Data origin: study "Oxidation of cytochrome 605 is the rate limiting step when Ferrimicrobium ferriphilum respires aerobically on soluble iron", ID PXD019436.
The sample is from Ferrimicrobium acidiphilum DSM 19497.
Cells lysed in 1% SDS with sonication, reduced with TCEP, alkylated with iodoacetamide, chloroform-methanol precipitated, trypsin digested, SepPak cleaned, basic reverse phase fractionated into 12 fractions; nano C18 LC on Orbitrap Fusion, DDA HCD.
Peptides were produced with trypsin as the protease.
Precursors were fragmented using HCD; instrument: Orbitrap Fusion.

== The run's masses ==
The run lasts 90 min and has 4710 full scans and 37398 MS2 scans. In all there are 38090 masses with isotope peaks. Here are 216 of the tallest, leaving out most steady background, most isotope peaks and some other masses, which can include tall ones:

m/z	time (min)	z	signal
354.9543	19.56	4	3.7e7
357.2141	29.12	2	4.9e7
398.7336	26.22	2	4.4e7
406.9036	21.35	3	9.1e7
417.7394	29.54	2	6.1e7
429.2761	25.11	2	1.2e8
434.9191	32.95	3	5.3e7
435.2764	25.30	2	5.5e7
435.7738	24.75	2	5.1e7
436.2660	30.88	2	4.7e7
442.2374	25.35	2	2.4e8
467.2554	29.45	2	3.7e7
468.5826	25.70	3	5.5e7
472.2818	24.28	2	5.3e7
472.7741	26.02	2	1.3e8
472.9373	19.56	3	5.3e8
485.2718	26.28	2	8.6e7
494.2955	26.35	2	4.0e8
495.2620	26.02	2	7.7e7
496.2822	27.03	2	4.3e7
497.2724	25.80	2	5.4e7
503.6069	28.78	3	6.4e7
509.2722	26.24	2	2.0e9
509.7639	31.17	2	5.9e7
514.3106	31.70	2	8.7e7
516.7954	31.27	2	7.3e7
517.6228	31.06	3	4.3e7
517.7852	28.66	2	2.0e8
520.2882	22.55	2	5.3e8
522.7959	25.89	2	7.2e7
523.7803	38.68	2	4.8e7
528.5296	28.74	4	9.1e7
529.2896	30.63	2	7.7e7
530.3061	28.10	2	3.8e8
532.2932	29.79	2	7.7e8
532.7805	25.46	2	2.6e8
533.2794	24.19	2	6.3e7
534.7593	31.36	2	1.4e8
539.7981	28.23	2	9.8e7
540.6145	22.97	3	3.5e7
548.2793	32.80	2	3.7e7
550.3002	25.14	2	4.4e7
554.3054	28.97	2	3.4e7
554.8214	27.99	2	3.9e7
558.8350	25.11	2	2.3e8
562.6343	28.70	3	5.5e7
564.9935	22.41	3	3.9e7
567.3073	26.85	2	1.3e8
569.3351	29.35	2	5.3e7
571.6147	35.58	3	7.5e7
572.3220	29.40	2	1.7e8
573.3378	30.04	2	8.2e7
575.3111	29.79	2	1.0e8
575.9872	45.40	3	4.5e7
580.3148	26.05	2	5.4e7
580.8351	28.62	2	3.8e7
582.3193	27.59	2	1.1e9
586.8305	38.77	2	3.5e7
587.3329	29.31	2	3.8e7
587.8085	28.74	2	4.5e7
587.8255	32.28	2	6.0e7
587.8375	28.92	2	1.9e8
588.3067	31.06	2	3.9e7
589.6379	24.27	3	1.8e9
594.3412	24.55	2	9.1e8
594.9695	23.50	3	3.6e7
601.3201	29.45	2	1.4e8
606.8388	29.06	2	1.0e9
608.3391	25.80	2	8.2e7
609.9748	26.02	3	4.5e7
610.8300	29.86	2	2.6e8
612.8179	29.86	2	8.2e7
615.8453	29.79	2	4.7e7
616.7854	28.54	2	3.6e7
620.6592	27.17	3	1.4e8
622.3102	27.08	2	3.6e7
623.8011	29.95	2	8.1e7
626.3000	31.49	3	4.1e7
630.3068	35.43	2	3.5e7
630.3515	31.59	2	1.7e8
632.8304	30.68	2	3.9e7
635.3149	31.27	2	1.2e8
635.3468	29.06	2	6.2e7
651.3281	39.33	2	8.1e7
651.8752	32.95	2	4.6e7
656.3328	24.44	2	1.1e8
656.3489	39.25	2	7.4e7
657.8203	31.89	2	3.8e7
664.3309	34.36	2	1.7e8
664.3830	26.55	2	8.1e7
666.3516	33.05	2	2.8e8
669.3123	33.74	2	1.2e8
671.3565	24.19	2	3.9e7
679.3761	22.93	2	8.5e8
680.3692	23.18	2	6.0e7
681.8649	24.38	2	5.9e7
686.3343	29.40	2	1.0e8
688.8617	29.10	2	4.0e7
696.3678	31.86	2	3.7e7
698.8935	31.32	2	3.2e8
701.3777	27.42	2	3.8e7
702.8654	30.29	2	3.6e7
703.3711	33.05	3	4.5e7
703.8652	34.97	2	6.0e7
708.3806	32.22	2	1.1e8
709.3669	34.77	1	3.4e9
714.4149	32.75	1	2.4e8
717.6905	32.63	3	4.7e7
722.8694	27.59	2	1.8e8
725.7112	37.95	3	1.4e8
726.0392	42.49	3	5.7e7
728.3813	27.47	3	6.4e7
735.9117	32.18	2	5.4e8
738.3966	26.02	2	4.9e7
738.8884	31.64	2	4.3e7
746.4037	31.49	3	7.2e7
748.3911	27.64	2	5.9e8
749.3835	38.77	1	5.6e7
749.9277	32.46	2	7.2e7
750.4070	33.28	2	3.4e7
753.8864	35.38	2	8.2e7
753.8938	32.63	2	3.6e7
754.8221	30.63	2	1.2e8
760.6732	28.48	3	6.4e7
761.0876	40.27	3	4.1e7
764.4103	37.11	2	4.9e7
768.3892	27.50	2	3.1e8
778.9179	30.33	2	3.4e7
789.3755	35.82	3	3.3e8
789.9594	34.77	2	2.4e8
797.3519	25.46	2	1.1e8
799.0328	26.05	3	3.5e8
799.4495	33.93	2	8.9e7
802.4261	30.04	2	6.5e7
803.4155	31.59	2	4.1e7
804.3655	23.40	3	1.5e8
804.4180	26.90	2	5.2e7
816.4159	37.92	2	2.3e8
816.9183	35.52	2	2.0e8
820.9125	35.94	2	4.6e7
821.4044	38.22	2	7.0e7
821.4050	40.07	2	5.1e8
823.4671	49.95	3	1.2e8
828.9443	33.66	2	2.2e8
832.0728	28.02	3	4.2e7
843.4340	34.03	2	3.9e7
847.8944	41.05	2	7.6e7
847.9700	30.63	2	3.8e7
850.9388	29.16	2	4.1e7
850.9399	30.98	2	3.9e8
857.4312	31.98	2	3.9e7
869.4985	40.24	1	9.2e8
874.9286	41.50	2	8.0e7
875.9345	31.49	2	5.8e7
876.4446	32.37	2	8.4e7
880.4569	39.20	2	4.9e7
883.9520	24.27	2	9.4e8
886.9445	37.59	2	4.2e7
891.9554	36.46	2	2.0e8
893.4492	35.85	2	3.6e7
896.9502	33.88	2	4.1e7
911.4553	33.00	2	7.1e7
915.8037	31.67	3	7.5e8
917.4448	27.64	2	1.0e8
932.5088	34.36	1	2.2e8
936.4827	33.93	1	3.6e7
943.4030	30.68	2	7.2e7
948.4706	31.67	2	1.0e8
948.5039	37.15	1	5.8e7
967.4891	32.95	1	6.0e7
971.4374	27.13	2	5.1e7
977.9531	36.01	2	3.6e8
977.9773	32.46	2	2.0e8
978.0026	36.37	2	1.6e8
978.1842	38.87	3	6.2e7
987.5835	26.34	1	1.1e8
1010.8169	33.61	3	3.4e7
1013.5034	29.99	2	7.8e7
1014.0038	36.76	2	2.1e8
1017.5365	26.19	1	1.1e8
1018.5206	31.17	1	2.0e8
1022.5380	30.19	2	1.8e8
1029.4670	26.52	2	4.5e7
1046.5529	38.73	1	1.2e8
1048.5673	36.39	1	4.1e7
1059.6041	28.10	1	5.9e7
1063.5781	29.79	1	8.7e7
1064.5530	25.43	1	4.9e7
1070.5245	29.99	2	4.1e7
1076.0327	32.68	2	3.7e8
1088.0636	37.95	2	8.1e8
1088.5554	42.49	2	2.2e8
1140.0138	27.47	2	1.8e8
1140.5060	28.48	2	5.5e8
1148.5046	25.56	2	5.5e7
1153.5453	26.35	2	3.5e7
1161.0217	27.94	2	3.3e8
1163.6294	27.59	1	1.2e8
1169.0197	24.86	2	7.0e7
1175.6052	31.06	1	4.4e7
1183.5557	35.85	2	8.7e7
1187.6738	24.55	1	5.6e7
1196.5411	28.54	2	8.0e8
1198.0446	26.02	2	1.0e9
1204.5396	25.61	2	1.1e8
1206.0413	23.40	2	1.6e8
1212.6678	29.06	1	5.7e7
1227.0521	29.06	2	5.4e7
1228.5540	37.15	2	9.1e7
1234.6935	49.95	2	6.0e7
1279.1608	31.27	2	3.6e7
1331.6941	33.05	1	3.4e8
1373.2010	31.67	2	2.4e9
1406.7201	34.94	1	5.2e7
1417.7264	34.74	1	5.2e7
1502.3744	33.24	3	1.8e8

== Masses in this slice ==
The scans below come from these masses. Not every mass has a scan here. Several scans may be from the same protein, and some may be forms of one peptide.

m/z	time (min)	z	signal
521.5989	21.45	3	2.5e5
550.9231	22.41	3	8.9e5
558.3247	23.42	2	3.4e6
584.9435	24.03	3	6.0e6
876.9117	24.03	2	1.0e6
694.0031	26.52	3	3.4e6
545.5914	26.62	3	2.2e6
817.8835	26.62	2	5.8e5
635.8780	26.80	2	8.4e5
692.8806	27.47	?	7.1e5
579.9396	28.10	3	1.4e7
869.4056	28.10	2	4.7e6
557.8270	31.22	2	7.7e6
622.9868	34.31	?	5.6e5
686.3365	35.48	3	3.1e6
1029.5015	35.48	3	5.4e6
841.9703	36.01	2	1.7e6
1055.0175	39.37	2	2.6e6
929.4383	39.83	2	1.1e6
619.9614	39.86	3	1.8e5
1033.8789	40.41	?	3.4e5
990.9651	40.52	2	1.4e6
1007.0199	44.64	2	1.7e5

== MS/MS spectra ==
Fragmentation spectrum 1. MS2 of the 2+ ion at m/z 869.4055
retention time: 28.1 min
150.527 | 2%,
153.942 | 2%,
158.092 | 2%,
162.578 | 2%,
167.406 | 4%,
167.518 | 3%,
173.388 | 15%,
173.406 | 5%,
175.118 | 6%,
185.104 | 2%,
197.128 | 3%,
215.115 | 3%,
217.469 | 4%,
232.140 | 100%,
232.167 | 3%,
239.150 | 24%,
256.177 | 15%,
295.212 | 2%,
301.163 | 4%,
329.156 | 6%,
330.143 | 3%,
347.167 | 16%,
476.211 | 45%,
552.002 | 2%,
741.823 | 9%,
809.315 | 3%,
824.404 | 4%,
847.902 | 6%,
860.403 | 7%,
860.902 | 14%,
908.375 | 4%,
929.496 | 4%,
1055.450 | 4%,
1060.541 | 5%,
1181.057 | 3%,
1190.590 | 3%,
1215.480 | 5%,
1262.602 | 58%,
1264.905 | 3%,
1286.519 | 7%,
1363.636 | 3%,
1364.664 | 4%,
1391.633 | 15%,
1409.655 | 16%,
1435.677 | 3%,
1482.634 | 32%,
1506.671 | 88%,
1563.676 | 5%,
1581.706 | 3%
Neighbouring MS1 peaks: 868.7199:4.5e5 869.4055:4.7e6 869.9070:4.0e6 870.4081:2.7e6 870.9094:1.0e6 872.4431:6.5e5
What each peak is: y_1 +R = 175.118, y_2 +G = 232.140, y_3 +N(deam) = 347.167, y_4 +E = 476.211, y_7 +MSD = 809.315, y_8 +V = 908.375, y_9 +F = 1055.450, y_10 +C(cam) = 1215.480, y_11 +A = 1286.519, y_13 +PV = 1482.634, y_13++ = 741.823, b_2 +VR = 256.177, b_8 = 929.496, b_9 +M = 1060.541, b_11 +SD = 1262.602, b_12 +E = 1391.633, b_13 +N(deam) = 1506.671, b_14 +G = 1563.676, y_1-NH3 = 158.092, y_2-NH3 = 215.115, y_3-H2O = 329.156, y_3-NH3 = 330.143, b_2-NH3 = 239.150, precursor-H2O++ = 860.403, precursor-NH3++ = 860.902, int. PV = 197.128
Best candidate: VRPVAC(cam)FVMSDEN(deam)GR
P(correct): 99%

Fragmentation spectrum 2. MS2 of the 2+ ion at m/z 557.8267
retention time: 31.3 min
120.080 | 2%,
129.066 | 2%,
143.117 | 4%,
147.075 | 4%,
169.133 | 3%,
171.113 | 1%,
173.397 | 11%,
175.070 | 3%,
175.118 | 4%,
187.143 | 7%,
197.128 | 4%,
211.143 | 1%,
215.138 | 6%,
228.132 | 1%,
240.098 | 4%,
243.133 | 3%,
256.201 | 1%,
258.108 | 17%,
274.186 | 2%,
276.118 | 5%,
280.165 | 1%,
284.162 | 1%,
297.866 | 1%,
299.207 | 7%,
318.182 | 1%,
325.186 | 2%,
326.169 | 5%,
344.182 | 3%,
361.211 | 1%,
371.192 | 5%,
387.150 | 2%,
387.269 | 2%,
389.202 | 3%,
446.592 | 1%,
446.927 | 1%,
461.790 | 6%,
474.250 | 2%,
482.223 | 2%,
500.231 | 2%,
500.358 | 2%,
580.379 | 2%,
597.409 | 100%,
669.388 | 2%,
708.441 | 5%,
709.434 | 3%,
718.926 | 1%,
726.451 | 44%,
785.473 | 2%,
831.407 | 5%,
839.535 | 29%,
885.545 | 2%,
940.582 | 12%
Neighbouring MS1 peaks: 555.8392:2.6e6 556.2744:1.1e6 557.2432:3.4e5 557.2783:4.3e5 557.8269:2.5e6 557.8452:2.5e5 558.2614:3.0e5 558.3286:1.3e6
What each peak is: y_1 +R = 175.118, y_2 +V = 274.186, y_3 +L = 387.269, y_4 +L = 500.358, y_5 +P = 597.409, y_5++ = 299.207, y_6 +E = 726.451, y_7 +L = 839.535, y_8 +T = 940.582, b_2 +SS = 175.070, b_3 +T = 276.118, b_4 +L = 389.202, y_5-NH3 = 580.379, y_6-H2O = 708.441, y_8-H2O++ = 461.790, b_3-H2O = 258.108, b_4-H2O = 371.192, b_5-H2O = 500.231, a_2 = 147.075, a_4 = 361.211, int. TL-CO = 187.143, int. TL-H2O = 197.128, int. PL = 211.143, int. TL = 215.138, int. LE = 243.133, int. TLE-H2O = 326.169, int. TLE = 344.182
Best candidate: SSTLEPLLVR
P(correct): 99%

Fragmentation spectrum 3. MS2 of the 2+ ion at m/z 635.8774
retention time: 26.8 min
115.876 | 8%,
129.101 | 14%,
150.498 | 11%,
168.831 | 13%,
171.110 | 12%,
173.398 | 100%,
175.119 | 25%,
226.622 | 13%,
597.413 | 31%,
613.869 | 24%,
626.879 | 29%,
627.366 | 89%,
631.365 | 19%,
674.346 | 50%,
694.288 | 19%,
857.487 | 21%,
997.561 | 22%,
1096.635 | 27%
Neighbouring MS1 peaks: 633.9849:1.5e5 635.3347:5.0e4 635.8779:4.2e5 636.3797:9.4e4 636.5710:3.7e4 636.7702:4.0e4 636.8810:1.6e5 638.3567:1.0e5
What each peak is: y_1 +R = 175.119, y_5 = 597.413, b_6 = 674.346, b_9 +PLL = 997.561, b_10 +V = 1096.635, precursor-NH3++ = 627.366
Best candidate: RSSTLEPLLVR
P(correct): 75%
Next best: anything else, probability 25%

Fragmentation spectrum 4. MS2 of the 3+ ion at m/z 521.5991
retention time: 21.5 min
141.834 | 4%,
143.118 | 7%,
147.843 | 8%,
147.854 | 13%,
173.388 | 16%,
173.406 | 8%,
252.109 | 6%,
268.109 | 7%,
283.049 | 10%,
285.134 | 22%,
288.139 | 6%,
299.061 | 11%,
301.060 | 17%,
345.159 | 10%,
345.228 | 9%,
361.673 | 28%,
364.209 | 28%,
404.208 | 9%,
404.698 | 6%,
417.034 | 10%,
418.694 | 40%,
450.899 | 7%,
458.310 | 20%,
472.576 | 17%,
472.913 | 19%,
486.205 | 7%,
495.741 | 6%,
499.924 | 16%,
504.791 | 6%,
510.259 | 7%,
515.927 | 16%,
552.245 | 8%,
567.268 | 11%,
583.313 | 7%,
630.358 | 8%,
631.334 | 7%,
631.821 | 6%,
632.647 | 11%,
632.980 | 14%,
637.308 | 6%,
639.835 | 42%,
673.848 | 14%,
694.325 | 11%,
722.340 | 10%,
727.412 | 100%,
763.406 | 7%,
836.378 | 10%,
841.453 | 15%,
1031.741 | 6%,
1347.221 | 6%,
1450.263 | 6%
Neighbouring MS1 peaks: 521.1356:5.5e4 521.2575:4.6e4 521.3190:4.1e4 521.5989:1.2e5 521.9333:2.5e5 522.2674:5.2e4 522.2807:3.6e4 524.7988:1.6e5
What each peak is: y_3 +GIR = 345.228, y_4 +I = 458.310, y_6 +GD = 630.358, y_7 +P = 727.412, y_7++ = 364.209, y_8 +N = 841.453, y_12++ = 639.835, y_13+++ +H = 472.576, b_2 +FH = 285.134, b_4 +NS = 486.205, b_6 +VH = 722.340, b_6++ = 361.673, b_7 +N = 836.378, b_7++ = 418.694, b_5-H2O = 567.268, precursor-NH3+++ = 515.927, int. HN = 252.109, y_13+++ isotope = 472.913
Best candidate: FHNSVHNPGDIGIR
P(correct): 99%

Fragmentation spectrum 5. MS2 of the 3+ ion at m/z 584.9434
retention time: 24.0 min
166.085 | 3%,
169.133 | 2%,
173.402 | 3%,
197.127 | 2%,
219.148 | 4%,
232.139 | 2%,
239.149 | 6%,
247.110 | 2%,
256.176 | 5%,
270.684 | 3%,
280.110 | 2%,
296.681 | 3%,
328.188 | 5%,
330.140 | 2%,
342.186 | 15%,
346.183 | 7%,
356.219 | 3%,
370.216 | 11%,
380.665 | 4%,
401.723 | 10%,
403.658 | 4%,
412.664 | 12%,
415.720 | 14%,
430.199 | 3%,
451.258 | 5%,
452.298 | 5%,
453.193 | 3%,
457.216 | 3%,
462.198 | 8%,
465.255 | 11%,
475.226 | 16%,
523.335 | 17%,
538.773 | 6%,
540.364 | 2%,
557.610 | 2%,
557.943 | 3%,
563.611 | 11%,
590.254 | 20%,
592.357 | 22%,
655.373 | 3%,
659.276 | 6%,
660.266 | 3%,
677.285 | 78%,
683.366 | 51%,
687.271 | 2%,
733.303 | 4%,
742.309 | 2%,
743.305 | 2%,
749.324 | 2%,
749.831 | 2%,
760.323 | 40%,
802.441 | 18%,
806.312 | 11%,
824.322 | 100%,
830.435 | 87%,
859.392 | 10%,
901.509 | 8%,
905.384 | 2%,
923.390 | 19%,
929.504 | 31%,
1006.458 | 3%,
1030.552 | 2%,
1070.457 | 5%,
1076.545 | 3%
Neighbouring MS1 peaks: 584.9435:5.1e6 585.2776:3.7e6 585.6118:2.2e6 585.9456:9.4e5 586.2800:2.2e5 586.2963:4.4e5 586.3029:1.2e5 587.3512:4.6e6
Against scan 1, this peptide measures about 15.01 Da heavier. The peaks in common include that scan's b_2, b_8 and y_2. Moved by the same mass, divided by the ion's charge: scan 1's y_7 to 824.322, y_8 to 923.390, y_9 to 1070.457, y_13++ to 749.324.
What each peak is: y_2 +GR = 232.139, y_3 +N = 346.183, y_4 +E = 475.226, y_5 +D = 590.254, y_6 +S = 677.285, y_7 +M(ox) = 824.322, y_7++ = 412.664, y_8 +V = 923.390, y_8++ = 462.198, y_9 +F = 1070.457, y_13++ = 749.324, b_2 +VR = 256.176, b_4 +PV = 452.298, b_5 +A = 523.335, b_6 +C(cam) = 683.366, b_6++ = 342.186, b_7 +F = 830.435, b_7++ = 415.720, b_8 +V = 929.504, b_8++ = 465.255, b_9 +M(ox) = 1076.545, b_9++ = 538.773, y_4-H2O = 457.216, y_6-H2O = 659.276, y_6-H2O++ = 330.140, y_7-CH4SO = 760.323, y_7-H2O = 806.312, y_7-CH4SO++ = 380.665, y_7-H2O++ = 403.658, y_8-CH4SO = 859.392, y_8-H2O = 905.384, y_8-CH4SO++ = 430.199, y_8-H2O++ = 453.193, y_9-CH4SO = 1006.458, b_2-NH3 = 239.149, a_6 = 655.373, a_7 = 802.441, a_8 = 901.509, precursor-CH4SO+++ = 563.611, int. PV-CO = 169.133, int. PV = 197.127, int. VM(ox) = 247.110, y_13++ isotope = 749.831
Best candidate: VRPVAC(cam)FVM(ox)SDENGR
P(correct): 99%

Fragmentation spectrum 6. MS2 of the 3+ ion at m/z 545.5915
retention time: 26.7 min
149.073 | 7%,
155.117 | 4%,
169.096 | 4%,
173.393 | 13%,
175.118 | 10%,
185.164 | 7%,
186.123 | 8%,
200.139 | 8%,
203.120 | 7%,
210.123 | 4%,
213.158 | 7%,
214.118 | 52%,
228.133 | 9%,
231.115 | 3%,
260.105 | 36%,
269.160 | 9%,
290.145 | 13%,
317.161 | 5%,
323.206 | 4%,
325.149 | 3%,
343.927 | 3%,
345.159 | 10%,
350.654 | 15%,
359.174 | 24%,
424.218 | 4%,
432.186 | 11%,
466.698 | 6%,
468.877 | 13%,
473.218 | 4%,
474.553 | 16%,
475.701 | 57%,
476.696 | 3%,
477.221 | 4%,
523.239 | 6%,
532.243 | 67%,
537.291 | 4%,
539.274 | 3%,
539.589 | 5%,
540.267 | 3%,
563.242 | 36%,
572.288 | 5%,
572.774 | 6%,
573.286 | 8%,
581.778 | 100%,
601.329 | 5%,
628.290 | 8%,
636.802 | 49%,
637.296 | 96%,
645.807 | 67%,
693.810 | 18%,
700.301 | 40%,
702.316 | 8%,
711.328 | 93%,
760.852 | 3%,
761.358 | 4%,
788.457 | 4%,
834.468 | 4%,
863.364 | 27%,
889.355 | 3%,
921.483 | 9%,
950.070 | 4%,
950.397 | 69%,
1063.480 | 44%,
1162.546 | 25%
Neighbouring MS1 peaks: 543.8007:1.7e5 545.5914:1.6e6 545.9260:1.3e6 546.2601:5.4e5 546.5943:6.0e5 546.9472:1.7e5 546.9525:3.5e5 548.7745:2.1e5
What each peak is: y_1 +R = 175.118, y_2 +D = 290.145, y_5 +SGE = 563.242, y_6 +H = 700.301, y_6++ = 350.654, y_7 +Y = 863.364, y_7++ = 432.186, y_8 +S = 950.397, y_8++ = 475.701, y_9 +I = 1063.480, y_9++ = 532.243, y_10 +V = 1162.546, y_10++ = 581.778, y_11++ +Q = 645.807, y_12++ +M = 711.328, y_12+++ = 474.553, b_3 +GGV = 214.118, b_4 +M = 345.159, b_5 +Q = 473.218, b_6 +V = 572.288, y_8-H2O++ = 466.698, y_9-H2O++ = 523.239, y_10-H2O++ = 572.774, y_11-H2O++ = 636.802, y_11-NH3++ = 637.296, y_12-H2O++ = 702.316, a_3 = 186.123, precursor-H2O+++ = 539.589, int. VI-CO = 185.164, int. QV-CO = 200.139, int. VM-CO = 203.120, int. VI = 213.158, int. QV = 228.133, int. VM = 231.115, int. MQ = 260.105, int. VMQ = 359.174
Best candidate: GGVMQVISYHSGEDR
P(correct): 99%

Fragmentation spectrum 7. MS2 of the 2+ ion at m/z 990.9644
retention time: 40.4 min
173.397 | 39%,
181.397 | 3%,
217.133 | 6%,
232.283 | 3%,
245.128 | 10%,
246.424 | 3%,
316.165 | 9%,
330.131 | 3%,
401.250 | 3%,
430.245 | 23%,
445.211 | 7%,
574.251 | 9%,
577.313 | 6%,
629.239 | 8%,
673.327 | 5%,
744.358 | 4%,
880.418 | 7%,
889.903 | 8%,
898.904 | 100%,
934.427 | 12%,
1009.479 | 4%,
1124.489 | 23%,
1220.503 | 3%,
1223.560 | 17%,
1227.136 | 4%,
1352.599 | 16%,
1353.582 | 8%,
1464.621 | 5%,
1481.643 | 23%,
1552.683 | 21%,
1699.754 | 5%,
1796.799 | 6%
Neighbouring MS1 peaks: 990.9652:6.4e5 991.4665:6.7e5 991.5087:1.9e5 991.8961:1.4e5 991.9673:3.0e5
What each peak is: y_3 +PWK = 430.245, y_4 +F = 577.313, y_7 +SES = 880.418, y_9 +DE = 1124.489, y_10 +V = 1223.560, y_11 +E = 1352.599, y_12 +Q(deam) = 1481.643, y_13 +A = 1552.683, y_14 +F = 1699.754, y_15 +P = 1796.799, y_15++ = 898.904, y_16++ +A = 934.427, y_2-NH3 = 316.165, y_12-NH3 = 1464.621, y_15-H2O++ = 889.903, int. PF-CO = 217.133, int. PF = 245.128, int. AQ(deam)E = 330.131, int. PFAQ(deam) = 445.211, int. PFAQ(deam)E = 574.251
Best candidate: IAPFAQ(deam)EVDESESFPWK
P(correct): 95%

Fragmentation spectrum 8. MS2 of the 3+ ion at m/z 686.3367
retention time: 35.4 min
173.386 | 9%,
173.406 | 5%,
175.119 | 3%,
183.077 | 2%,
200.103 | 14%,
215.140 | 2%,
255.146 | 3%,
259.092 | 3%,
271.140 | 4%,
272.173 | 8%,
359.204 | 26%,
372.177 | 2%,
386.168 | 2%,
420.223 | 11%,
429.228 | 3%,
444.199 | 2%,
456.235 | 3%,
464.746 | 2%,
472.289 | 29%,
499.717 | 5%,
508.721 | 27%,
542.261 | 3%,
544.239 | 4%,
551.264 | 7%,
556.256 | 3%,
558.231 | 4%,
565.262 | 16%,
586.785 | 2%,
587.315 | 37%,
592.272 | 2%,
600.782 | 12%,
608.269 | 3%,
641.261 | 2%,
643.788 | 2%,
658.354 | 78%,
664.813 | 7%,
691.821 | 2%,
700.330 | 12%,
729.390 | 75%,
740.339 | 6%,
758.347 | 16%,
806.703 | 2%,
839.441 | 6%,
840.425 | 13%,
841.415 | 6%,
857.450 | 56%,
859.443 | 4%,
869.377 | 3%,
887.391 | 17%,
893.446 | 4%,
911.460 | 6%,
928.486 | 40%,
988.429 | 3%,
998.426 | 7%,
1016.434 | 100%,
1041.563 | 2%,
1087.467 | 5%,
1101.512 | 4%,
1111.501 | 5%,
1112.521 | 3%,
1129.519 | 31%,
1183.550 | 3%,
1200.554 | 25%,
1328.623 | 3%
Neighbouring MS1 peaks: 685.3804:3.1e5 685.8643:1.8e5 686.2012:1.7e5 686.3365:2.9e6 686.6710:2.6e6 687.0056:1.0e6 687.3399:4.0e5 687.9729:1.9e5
What each peak is: y_1 +R = 175.119, y_2 +P = 272.173, y_3 +S = 359.204, y_4 +I = 472.289, y_5 +D = 587.315, y_6 +A = 658.354, y_7 +A = 729.390, y_8 +Q = 857.450, y_8++ = 429.228, y_9 +A = 928.486, y_9++ = 464.746, y_10 +I = 1041.563, b_5 = 558.231, b_7 +TV = 758.347, b_8 +E = 887.391, b_8++ = 444.199, b_9 +E = 1016.434, b_9++ = 508.721, b_10 +I = 1129.519, b_10++ = 565.262, b_11 +A = 1200.554, b_11++ = 600.782, b_12 +Q = 1328.623, b_12++ = 664.813, b_13++ +A = 700.330, y_2-NH3 = 255.146, y_8-H2O = 839.441, y_8-NH3 = 840.425, y_8-H2O++ = 420.223, y_9-NH3 = 911.460, y_9-NH3++ = 456.235, b_7-H2O = 740.339, b_8-H2O = 869.377, b_9-H2O = 998.426, b_9-H2O++ = 499.717, b_10-H2O = 1111.501, b_10-H2O++ = 556.256, b_13-NH3++ = 691.821, int. AQ = 200.103, int. EE = 259.092, int. AQA = 271.140, int. EEI = 372.177, int. QAAD = 386.168
Best candidate: GFDHTTVEEIAQAADISPR
P(correct): 99%

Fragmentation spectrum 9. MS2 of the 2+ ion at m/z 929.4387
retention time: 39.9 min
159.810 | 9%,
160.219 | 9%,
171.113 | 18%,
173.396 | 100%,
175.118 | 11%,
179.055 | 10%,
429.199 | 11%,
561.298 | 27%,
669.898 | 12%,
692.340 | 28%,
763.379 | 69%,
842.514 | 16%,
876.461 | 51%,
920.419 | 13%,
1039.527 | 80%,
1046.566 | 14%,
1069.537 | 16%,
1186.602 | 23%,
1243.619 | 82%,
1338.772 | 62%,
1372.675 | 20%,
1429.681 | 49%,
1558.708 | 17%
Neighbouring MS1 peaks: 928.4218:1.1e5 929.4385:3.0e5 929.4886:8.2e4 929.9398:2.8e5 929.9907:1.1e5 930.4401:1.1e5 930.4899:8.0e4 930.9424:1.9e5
What each peak is: y_1 +R = 175.118, y_5 = 561.298, y_6 +M = 692.340, y_7 +A = 763.379, y_8 +I = 876.461, y_9 +Y = 1039.527, y_10 +F = 1186.602, y_11 +G = 1243.619, y_12 +Q(deam) = 1372.675, y_13 +G = 1429.681, y_14 +E = 1558.708, b_2 +IG = 171.113, b_4 +EE = 429.199
Best candidate: IGEEGQ(deam)GFYIAMGTLDR
P(correct): 98%

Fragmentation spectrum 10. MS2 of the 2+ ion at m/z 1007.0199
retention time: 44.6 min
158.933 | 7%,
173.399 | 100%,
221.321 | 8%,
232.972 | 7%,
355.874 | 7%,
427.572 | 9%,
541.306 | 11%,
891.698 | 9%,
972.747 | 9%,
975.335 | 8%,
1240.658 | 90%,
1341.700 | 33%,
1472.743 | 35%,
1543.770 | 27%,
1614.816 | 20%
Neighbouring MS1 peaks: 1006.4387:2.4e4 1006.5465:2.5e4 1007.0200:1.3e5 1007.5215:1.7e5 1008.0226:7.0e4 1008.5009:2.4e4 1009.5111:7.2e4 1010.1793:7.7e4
What each peak is: y_11 = 1240.658, y_12 +T = 1341.700, y_13 +M = 1472.743, y_14 +A = 1543.770, y_15 +A = 1614.816, b_6 = 541.306
Best candidate: GEVLAAMTPLN(deam)ELEANIAR
P(correct): 45%
Next best: GEVLAAMTPLNELEAN(deam)IAR, probability 40%; anything else, probability 15%
Too few site-determining ions to place the modification firmly.

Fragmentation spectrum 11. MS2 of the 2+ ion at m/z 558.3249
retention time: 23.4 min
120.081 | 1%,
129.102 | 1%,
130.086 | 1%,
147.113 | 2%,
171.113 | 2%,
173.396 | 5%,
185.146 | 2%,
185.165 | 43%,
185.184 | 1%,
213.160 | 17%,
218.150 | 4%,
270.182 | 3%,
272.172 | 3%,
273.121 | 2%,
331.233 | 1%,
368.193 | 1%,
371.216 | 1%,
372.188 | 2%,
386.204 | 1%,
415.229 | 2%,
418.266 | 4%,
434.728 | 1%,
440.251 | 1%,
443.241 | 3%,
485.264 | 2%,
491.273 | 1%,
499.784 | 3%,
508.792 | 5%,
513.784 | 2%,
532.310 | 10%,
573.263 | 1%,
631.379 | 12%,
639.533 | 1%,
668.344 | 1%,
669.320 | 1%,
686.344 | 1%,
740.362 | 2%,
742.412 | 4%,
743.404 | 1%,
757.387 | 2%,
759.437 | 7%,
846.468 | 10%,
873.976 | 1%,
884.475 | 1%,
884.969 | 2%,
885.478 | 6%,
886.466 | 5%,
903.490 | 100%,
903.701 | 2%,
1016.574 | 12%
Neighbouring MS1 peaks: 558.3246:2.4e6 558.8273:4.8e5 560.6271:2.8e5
What each peak is: y_1 +K = 147.113, y_2 +A = 218.150, y_3 +L = 331.233, y_4 +S = 418.266, y_5 +N = 532.310, y_6 +V = 631.379, y_7 +Q = 759.437, y_8 +S = 846.468, y_9 +G = 903.490, y_10 +L = 1016.574, y_10++ = 508.792, b_2 +VL = 213.160, b_3 +G = 270.182, y_1-H2O = 129.102, y_1-NH3 = 130.086, y_7-NH3 = 742.412, y_7-H2O++ = 371.216, y_9-H2O = 885.478, y_9-NH3 = 886.466, y_9-H2O++ = 443.241, y_10-H2O++ = 499.784, a_2 = 185.165, int. LG = 171.113, int. GSQ = 273.121, int. GSQV = 372.188, int. LGSQ = 386.204
Best candidate: VLGSQVNSLAK
P(correct): 99%

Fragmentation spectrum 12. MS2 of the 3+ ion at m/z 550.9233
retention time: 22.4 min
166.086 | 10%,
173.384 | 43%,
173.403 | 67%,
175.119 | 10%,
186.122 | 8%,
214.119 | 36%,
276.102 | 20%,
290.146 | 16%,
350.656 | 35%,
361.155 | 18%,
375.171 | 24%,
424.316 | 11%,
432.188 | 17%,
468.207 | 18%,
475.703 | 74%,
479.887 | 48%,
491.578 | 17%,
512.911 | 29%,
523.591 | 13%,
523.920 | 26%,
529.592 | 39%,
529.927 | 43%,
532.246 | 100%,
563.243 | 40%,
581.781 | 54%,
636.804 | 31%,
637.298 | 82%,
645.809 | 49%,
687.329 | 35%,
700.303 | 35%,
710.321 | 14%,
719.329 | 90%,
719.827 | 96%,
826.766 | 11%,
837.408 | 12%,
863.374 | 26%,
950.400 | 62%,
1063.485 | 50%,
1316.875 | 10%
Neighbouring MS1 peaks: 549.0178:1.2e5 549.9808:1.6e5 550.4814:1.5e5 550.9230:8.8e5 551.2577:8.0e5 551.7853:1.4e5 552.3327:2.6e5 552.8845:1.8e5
Relative to scan 6, the neutral mass is about 16.00 Da heavier. Recurring here: scan 6's y_7, y_7++, y_8, y_8++, y_9, y_9++, y_10++ and y_11++. Shifted by that mass, divided by the ion's charge: scan 6's b_4 to 361.155, y_12++ to 719.329, y_12+++ to 479.887.
What each peak is: y_1 +R = 175.119, y_2 +D = 290.146, y_5 +SGE = 563.243, y_6 +H = 700.303, y_6++ = 350.656, y_7 +Y = 863.374, y_7++ = 432.188, y_8 +S = 950.400, y_8++ = 475.703, y_9 +I = 1063.485, y_9++ = 532.246, y_10++ +V = 581.781, y_11++ +Q = 645.809, y_12++ +M(ox) = 719.329, y_12+++ = 479.887, y_13+++ +V = 512.911, b_3 +GGV = 214.119, b_4 +M(ox) = 361.155, y_11-H2O++ = 636.804, y_11-NH3++ = 637.298, y_12-CH4SO++ = 687.329, y_12-H2O++ = 710.321, a_3 = 186.122, precursor-CH4SO+++ = 529.592, int. M(ox)Q = 276.102, int. VM(ox)Q = 375.171, precursor-CH4SO+++ isotope = 529.927, y_12++ isotope = 719.827
Best candidate: GGVM(ox)QVISYHSGEDR
P(correct): 99%

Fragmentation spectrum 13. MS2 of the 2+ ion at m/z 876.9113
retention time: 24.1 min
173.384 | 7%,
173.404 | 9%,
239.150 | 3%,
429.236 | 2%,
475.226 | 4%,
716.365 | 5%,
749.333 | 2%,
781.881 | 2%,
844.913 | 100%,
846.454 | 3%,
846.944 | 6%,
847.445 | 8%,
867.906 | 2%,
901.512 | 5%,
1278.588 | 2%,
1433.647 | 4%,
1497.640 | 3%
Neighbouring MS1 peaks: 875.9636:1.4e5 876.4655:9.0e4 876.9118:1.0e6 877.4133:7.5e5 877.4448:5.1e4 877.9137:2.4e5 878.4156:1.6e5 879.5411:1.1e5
What each peak is: y_4 = 475.226, y_13 = 1497.640, y_13++ = 749.333, b_11 = 1278.588, y_13-CH4SO = 1433.647, b_2-NH3 = 239.150, precursor-CH4SO++ = 844.913, precursor-H2O++ = 867.906
Best candidate: VRPVAC(cam)FVM(ox)SDENGR
P(correct): 60%
Next best: anything else, probability 40%

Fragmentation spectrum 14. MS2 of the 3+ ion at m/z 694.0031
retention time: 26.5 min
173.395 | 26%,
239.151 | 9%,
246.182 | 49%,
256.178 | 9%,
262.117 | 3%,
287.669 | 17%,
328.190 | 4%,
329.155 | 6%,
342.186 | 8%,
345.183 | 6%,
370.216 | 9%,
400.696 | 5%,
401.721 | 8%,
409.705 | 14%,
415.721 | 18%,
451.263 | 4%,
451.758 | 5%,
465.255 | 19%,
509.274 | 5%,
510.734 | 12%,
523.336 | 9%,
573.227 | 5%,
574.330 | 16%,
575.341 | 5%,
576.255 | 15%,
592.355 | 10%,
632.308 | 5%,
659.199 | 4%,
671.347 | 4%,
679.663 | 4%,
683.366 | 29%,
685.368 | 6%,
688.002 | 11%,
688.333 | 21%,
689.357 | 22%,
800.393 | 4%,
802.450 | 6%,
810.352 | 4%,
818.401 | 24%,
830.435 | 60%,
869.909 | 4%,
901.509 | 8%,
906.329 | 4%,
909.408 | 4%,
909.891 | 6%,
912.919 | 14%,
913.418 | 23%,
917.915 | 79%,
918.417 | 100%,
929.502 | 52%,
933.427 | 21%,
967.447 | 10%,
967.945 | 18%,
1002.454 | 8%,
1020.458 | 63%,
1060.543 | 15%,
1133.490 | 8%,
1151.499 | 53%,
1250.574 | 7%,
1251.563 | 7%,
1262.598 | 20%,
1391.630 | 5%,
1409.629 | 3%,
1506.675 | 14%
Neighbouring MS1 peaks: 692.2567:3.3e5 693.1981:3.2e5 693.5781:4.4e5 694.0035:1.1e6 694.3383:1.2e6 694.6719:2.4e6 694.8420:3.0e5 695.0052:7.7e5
Relative to scan 1, this peptide measures about 342.19 Da heavier. Recurring here: scan 1's b_2, b_8, b_9, b_11 and b_13. Shifted by that mass: that scan's y_2 to 574.330 (y_5 here), y_3 to 689.357 (y_6 here), y_4 to 818.401 (y_7 here), y_7 to 1151.499 (y_10 here), y_8 to 1250.574 (y_11 here).
What each peak is: y_2 +VK = 246.182, y_5 +GRD = 574.330, y_5++ = 287.669, y_6 +N(deam) = 689.357, y_6++ = 345.183, y_7 +E = 818.401, y_7++ = 409.705, y_8 +D = 933.427, y_9 +S = 1020.458, y_9++ = 510.734, y_10 +M = 1151.499, y_10++ = 576.255, y_11 +V = 1250.574, y_16++ = 912.919, b_2 +VR = 256.178, b_5 +PVA = 523.336, b_6 +C(cam) = 683.366, b_6++ = 342.186, b_7 +F = 830.435, b_7++ = 415.721, b_8 +V = 929.502, b_8++ = 465.255, b_9 +M = 1060.543, b_11 +SD = 1262.598, b_13 +EN(deam) = 1506.675, b_16++ +GRD = 917.915, b_17++ +V = 967.447, y_6-H2O = 671.347, y_7-H2O = 800.393, y_7-H2O++ = 400.696, y_9-H2O = 1002.454, y_10-H2O = 1133.490, b_2-NH3 = 239.151, b_16-NH3++ = 909.408, a_8 = 901.509, precursor-H2O+++ = 688.002, precursor-NH3+++ = 688.333, int. N(deam)GR = 329.155, y_16++ isotope = 913.418, b_16++ isotope = 918.417, b_17++ isotope = 967.945
Best candidate: VRPVAC(cam)FVMSDEN(deam)GRDVK
P(correct): 99%

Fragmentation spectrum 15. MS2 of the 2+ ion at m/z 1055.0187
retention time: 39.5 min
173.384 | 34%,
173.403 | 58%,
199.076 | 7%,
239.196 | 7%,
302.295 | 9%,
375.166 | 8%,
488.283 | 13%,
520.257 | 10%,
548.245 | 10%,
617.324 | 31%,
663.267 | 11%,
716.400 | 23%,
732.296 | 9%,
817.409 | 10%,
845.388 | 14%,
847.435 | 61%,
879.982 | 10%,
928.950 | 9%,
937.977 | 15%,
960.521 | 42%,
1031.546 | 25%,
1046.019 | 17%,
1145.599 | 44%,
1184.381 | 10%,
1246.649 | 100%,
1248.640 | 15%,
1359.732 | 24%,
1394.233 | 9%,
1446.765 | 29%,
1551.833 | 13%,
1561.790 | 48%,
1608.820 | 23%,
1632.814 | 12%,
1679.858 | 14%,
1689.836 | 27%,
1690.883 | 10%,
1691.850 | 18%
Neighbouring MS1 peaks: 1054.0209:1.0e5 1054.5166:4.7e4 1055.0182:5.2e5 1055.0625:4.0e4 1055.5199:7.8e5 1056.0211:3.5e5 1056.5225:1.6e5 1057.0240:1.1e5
What each peak is: y_4 = 488.283, y_5 +E = 617.324, y_6 +V = 716.400, y_7 +M = 847.435, y_8 +I = 960.521, y_9 +A = 1031.546, y_10 +N = 1145.599, y_11 +T = 1246.649, y_12 +I = 1359.732, y_13 +S = 1446.765, y_14 +D = 1561.790, y_15 +A = 1632.814, y_16 +G = 1689.836, y_19++ +GGA = 937.977, b_7 = 548.245, b_8 +D = 663.267, y_19-H2O++ = 928.950, b_9-H2O = 732.296, b_10-H2O = 845.388, precursor-H2O++ = 1046.019
Best candidate: AYGGAGADSITNAIMVEELAR
P(correct): 99%

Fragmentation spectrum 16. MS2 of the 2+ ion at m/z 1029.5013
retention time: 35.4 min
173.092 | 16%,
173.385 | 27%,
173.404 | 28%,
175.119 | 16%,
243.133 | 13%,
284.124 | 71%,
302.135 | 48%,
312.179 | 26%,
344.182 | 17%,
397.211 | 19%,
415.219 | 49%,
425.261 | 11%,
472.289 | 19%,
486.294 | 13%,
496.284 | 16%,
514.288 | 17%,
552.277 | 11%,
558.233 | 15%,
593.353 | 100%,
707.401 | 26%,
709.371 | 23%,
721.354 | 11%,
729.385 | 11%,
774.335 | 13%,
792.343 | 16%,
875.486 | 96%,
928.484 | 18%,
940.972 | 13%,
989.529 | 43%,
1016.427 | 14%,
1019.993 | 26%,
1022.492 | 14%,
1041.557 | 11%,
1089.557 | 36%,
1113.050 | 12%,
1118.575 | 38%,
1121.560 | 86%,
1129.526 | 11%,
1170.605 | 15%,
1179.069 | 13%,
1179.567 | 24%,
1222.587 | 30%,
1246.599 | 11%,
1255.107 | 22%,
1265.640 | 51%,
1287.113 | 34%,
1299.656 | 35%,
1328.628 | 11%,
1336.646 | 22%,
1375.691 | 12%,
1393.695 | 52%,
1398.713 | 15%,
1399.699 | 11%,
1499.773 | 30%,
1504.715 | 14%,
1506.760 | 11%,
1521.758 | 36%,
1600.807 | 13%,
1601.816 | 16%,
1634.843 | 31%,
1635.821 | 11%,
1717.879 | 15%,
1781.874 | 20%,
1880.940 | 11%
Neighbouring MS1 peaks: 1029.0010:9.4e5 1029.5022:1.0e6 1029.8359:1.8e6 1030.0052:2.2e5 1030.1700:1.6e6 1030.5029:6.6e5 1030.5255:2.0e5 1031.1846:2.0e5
What each peak is: y_1 +R = 175.119, y_4 +ISP = 472.289, y_7 +AAD = 729.385, y_9 +AQ = 928.484, y_10 +I = 1041.557, y_11 +E = 1170.605, y_12 +E = 1299.656, y_13 +V = 1398.713, y_14 +T = 1499.773, y_15 +T = 1600.807, b_5 = 558.233, b_9 = 1016.427, b_10 +I = 1129.526, b_12 +AQ = 1328.628, precursor-H2O++ = 1019.993, y_15 isotope = 1601.816
Best candidate: GFDHTTVEEIAQAADISPR as its M+1 isotope
P(correct): 99%

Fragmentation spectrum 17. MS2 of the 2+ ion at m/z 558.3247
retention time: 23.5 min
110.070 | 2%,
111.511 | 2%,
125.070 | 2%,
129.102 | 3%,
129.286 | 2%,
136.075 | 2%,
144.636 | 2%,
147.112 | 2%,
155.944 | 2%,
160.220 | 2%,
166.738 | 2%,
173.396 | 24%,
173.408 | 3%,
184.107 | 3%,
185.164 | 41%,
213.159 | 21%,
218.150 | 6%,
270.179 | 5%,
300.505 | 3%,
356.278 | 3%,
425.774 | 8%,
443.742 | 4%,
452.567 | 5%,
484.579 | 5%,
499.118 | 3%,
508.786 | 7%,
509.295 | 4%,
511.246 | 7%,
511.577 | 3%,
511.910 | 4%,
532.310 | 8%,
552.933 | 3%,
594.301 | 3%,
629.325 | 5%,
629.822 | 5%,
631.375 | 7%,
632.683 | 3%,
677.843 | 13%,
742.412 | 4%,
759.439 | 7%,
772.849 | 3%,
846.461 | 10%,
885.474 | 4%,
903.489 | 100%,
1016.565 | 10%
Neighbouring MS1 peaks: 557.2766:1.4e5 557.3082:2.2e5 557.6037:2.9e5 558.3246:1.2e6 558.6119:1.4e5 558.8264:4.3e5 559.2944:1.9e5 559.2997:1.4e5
Same precursor as scan 11 and at about the same time. Shared peaks include scan 11's y_2, y_5, y_6, y_7, y_8, y_9, y_10 and y_10++.
What each peak is: y_1 +K = 147.112, y_2 +A = 218.150, y_5 +NSL = 532.310, y_6 +V = 631.375, y_7 +Q = 759.439, y_8 +S = 846.461, y_9 +G = 903.489, y_10 +L = 1016.565, y_10++ = 508.786, b_2 +VL = 213.159, b_3 +G = 270.179, y_1-H2O = 129.102, y_7-NH3 = 742.412, y_9-H2O = 885.474, y_9-NH3++ = 443.742, a_2 = 185.164
Best candidate: VLGSQVNSLAK
P(correct): 99%

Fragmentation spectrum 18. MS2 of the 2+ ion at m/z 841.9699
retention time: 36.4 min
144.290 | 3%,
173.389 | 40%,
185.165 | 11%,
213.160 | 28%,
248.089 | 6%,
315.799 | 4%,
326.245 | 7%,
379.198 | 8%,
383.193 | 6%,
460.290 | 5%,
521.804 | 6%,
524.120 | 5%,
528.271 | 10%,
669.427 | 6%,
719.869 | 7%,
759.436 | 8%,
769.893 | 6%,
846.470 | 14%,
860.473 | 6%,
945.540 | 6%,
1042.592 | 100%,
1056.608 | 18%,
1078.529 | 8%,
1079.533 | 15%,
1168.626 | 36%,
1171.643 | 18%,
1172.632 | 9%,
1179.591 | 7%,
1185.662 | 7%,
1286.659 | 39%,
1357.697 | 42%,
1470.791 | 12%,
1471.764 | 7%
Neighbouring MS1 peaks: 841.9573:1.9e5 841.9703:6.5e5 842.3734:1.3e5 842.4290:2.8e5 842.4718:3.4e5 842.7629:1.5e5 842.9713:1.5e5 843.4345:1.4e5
What each peak is: y_4 = 460.290, y_7 +ALD = 759.436, y_8 +S = 846.470, y_9 +V = 945.540, y_10 +P = 1042.592, y_10++ = 521.804, y_11 +E = 1171.643, y_12 +D = 1286.659, y_13 +A = 1357.697, y_14 +I = 1470.791, b_2 +VL = 213.160, b_3 +I = 326.245, a_2 = 185.165
Best candidate: VLIADEPVSALDVSVR
P(correct): 99%

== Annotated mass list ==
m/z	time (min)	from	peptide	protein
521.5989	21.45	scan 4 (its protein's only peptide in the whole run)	FHNSVHNPGDIGIR	Uncharacterized protein (A0A0D8FU88) (rests on one peptide)
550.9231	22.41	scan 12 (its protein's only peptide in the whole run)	GGVM(ox)QVISYHSGEDR	rsmH (rests on one peptide)
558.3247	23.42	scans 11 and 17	VLGSQVNSLAK	smc1
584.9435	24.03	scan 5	VRPVAC(cam)FVM(ox)SDENGR	ppa
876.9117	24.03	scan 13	VRPVAC(cam)FVM(ox)SDENGR (uncertain)	ppa, if the peptide is right
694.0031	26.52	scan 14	VRPVAC(cam)FVMSDEN(deam)GRDVK	ppa
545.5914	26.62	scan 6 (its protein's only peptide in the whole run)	GGVMQVISYHSGEDR	rsmH (rests on one peptide)
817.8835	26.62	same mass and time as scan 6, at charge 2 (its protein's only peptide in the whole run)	GGVMQVISYHSGEDR	rsmH (rests on one peptide)
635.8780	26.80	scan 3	RSSTLEPLLVR (uncertain)	smc1, if the peptide is right
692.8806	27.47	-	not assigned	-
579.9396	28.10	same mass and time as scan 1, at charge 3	VRPVAC(cam)FVMSDEN(deam)GR	ppa
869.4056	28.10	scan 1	VRPVAC(cam)FVMSDEN(deam)GR	ppa
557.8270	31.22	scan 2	SSTLEPLLVR	smc1
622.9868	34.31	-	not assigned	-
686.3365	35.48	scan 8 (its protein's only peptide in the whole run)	GFDHTTVEEIAQAADISPR	TetR family protein (A0A0D8FU48) (rests on one peptide)
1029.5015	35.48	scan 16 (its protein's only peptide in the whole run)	GFDHTTVEEIAQAADISPR as its M+1 isotope	TetR family protein (A0A0D8FU48) (rests on one peptide)
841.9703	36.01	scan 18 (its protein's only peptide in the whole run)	VLIADEPVSALDVSVR	oppF1 (rests on one peptide)
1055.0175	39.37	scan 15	AYGGAGADSITNAIMVEELAR	acdA3
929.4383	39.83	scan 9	IGEEGQ(deam)GFYIAMGTLDR	acdA3
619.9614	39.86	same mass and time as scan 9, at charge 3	IGEEGQ(deam)GFYIAMGTLDR	acdA3
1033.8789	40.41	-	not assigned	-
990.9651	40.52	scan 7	IAPFAQ(deam)EVDESESFPWK	acdA3
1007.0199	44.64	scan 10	GEVLAAMTPLN(deam)ELEANIAR (only a guess)	smc1, if the peptide is right

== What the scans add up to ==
- Scans 1, 5 and 14: 2 peptides of Inorganic pyrophosphatase (ppa, A0A0D8FST2). These scans cover residues 75-92 of its 160 residues. Scan 13 may belong here too.
- Scans 2, 11 and 17: 2 peptides of Chromosome partition protein Smc (smc1, A0A0D8FW87). These scans cover residues 269-278 and 474-484 of its 1128 residues. Scans 3 and 10 may belong here too.
- Scans 7, 9 and 15: 3 peptides of Acyl-CoA dehydrogenase (acdA3, A0A0D8FWK1). These scans cover residues 45-61, 79-99 and 244-260 of its 402 residues.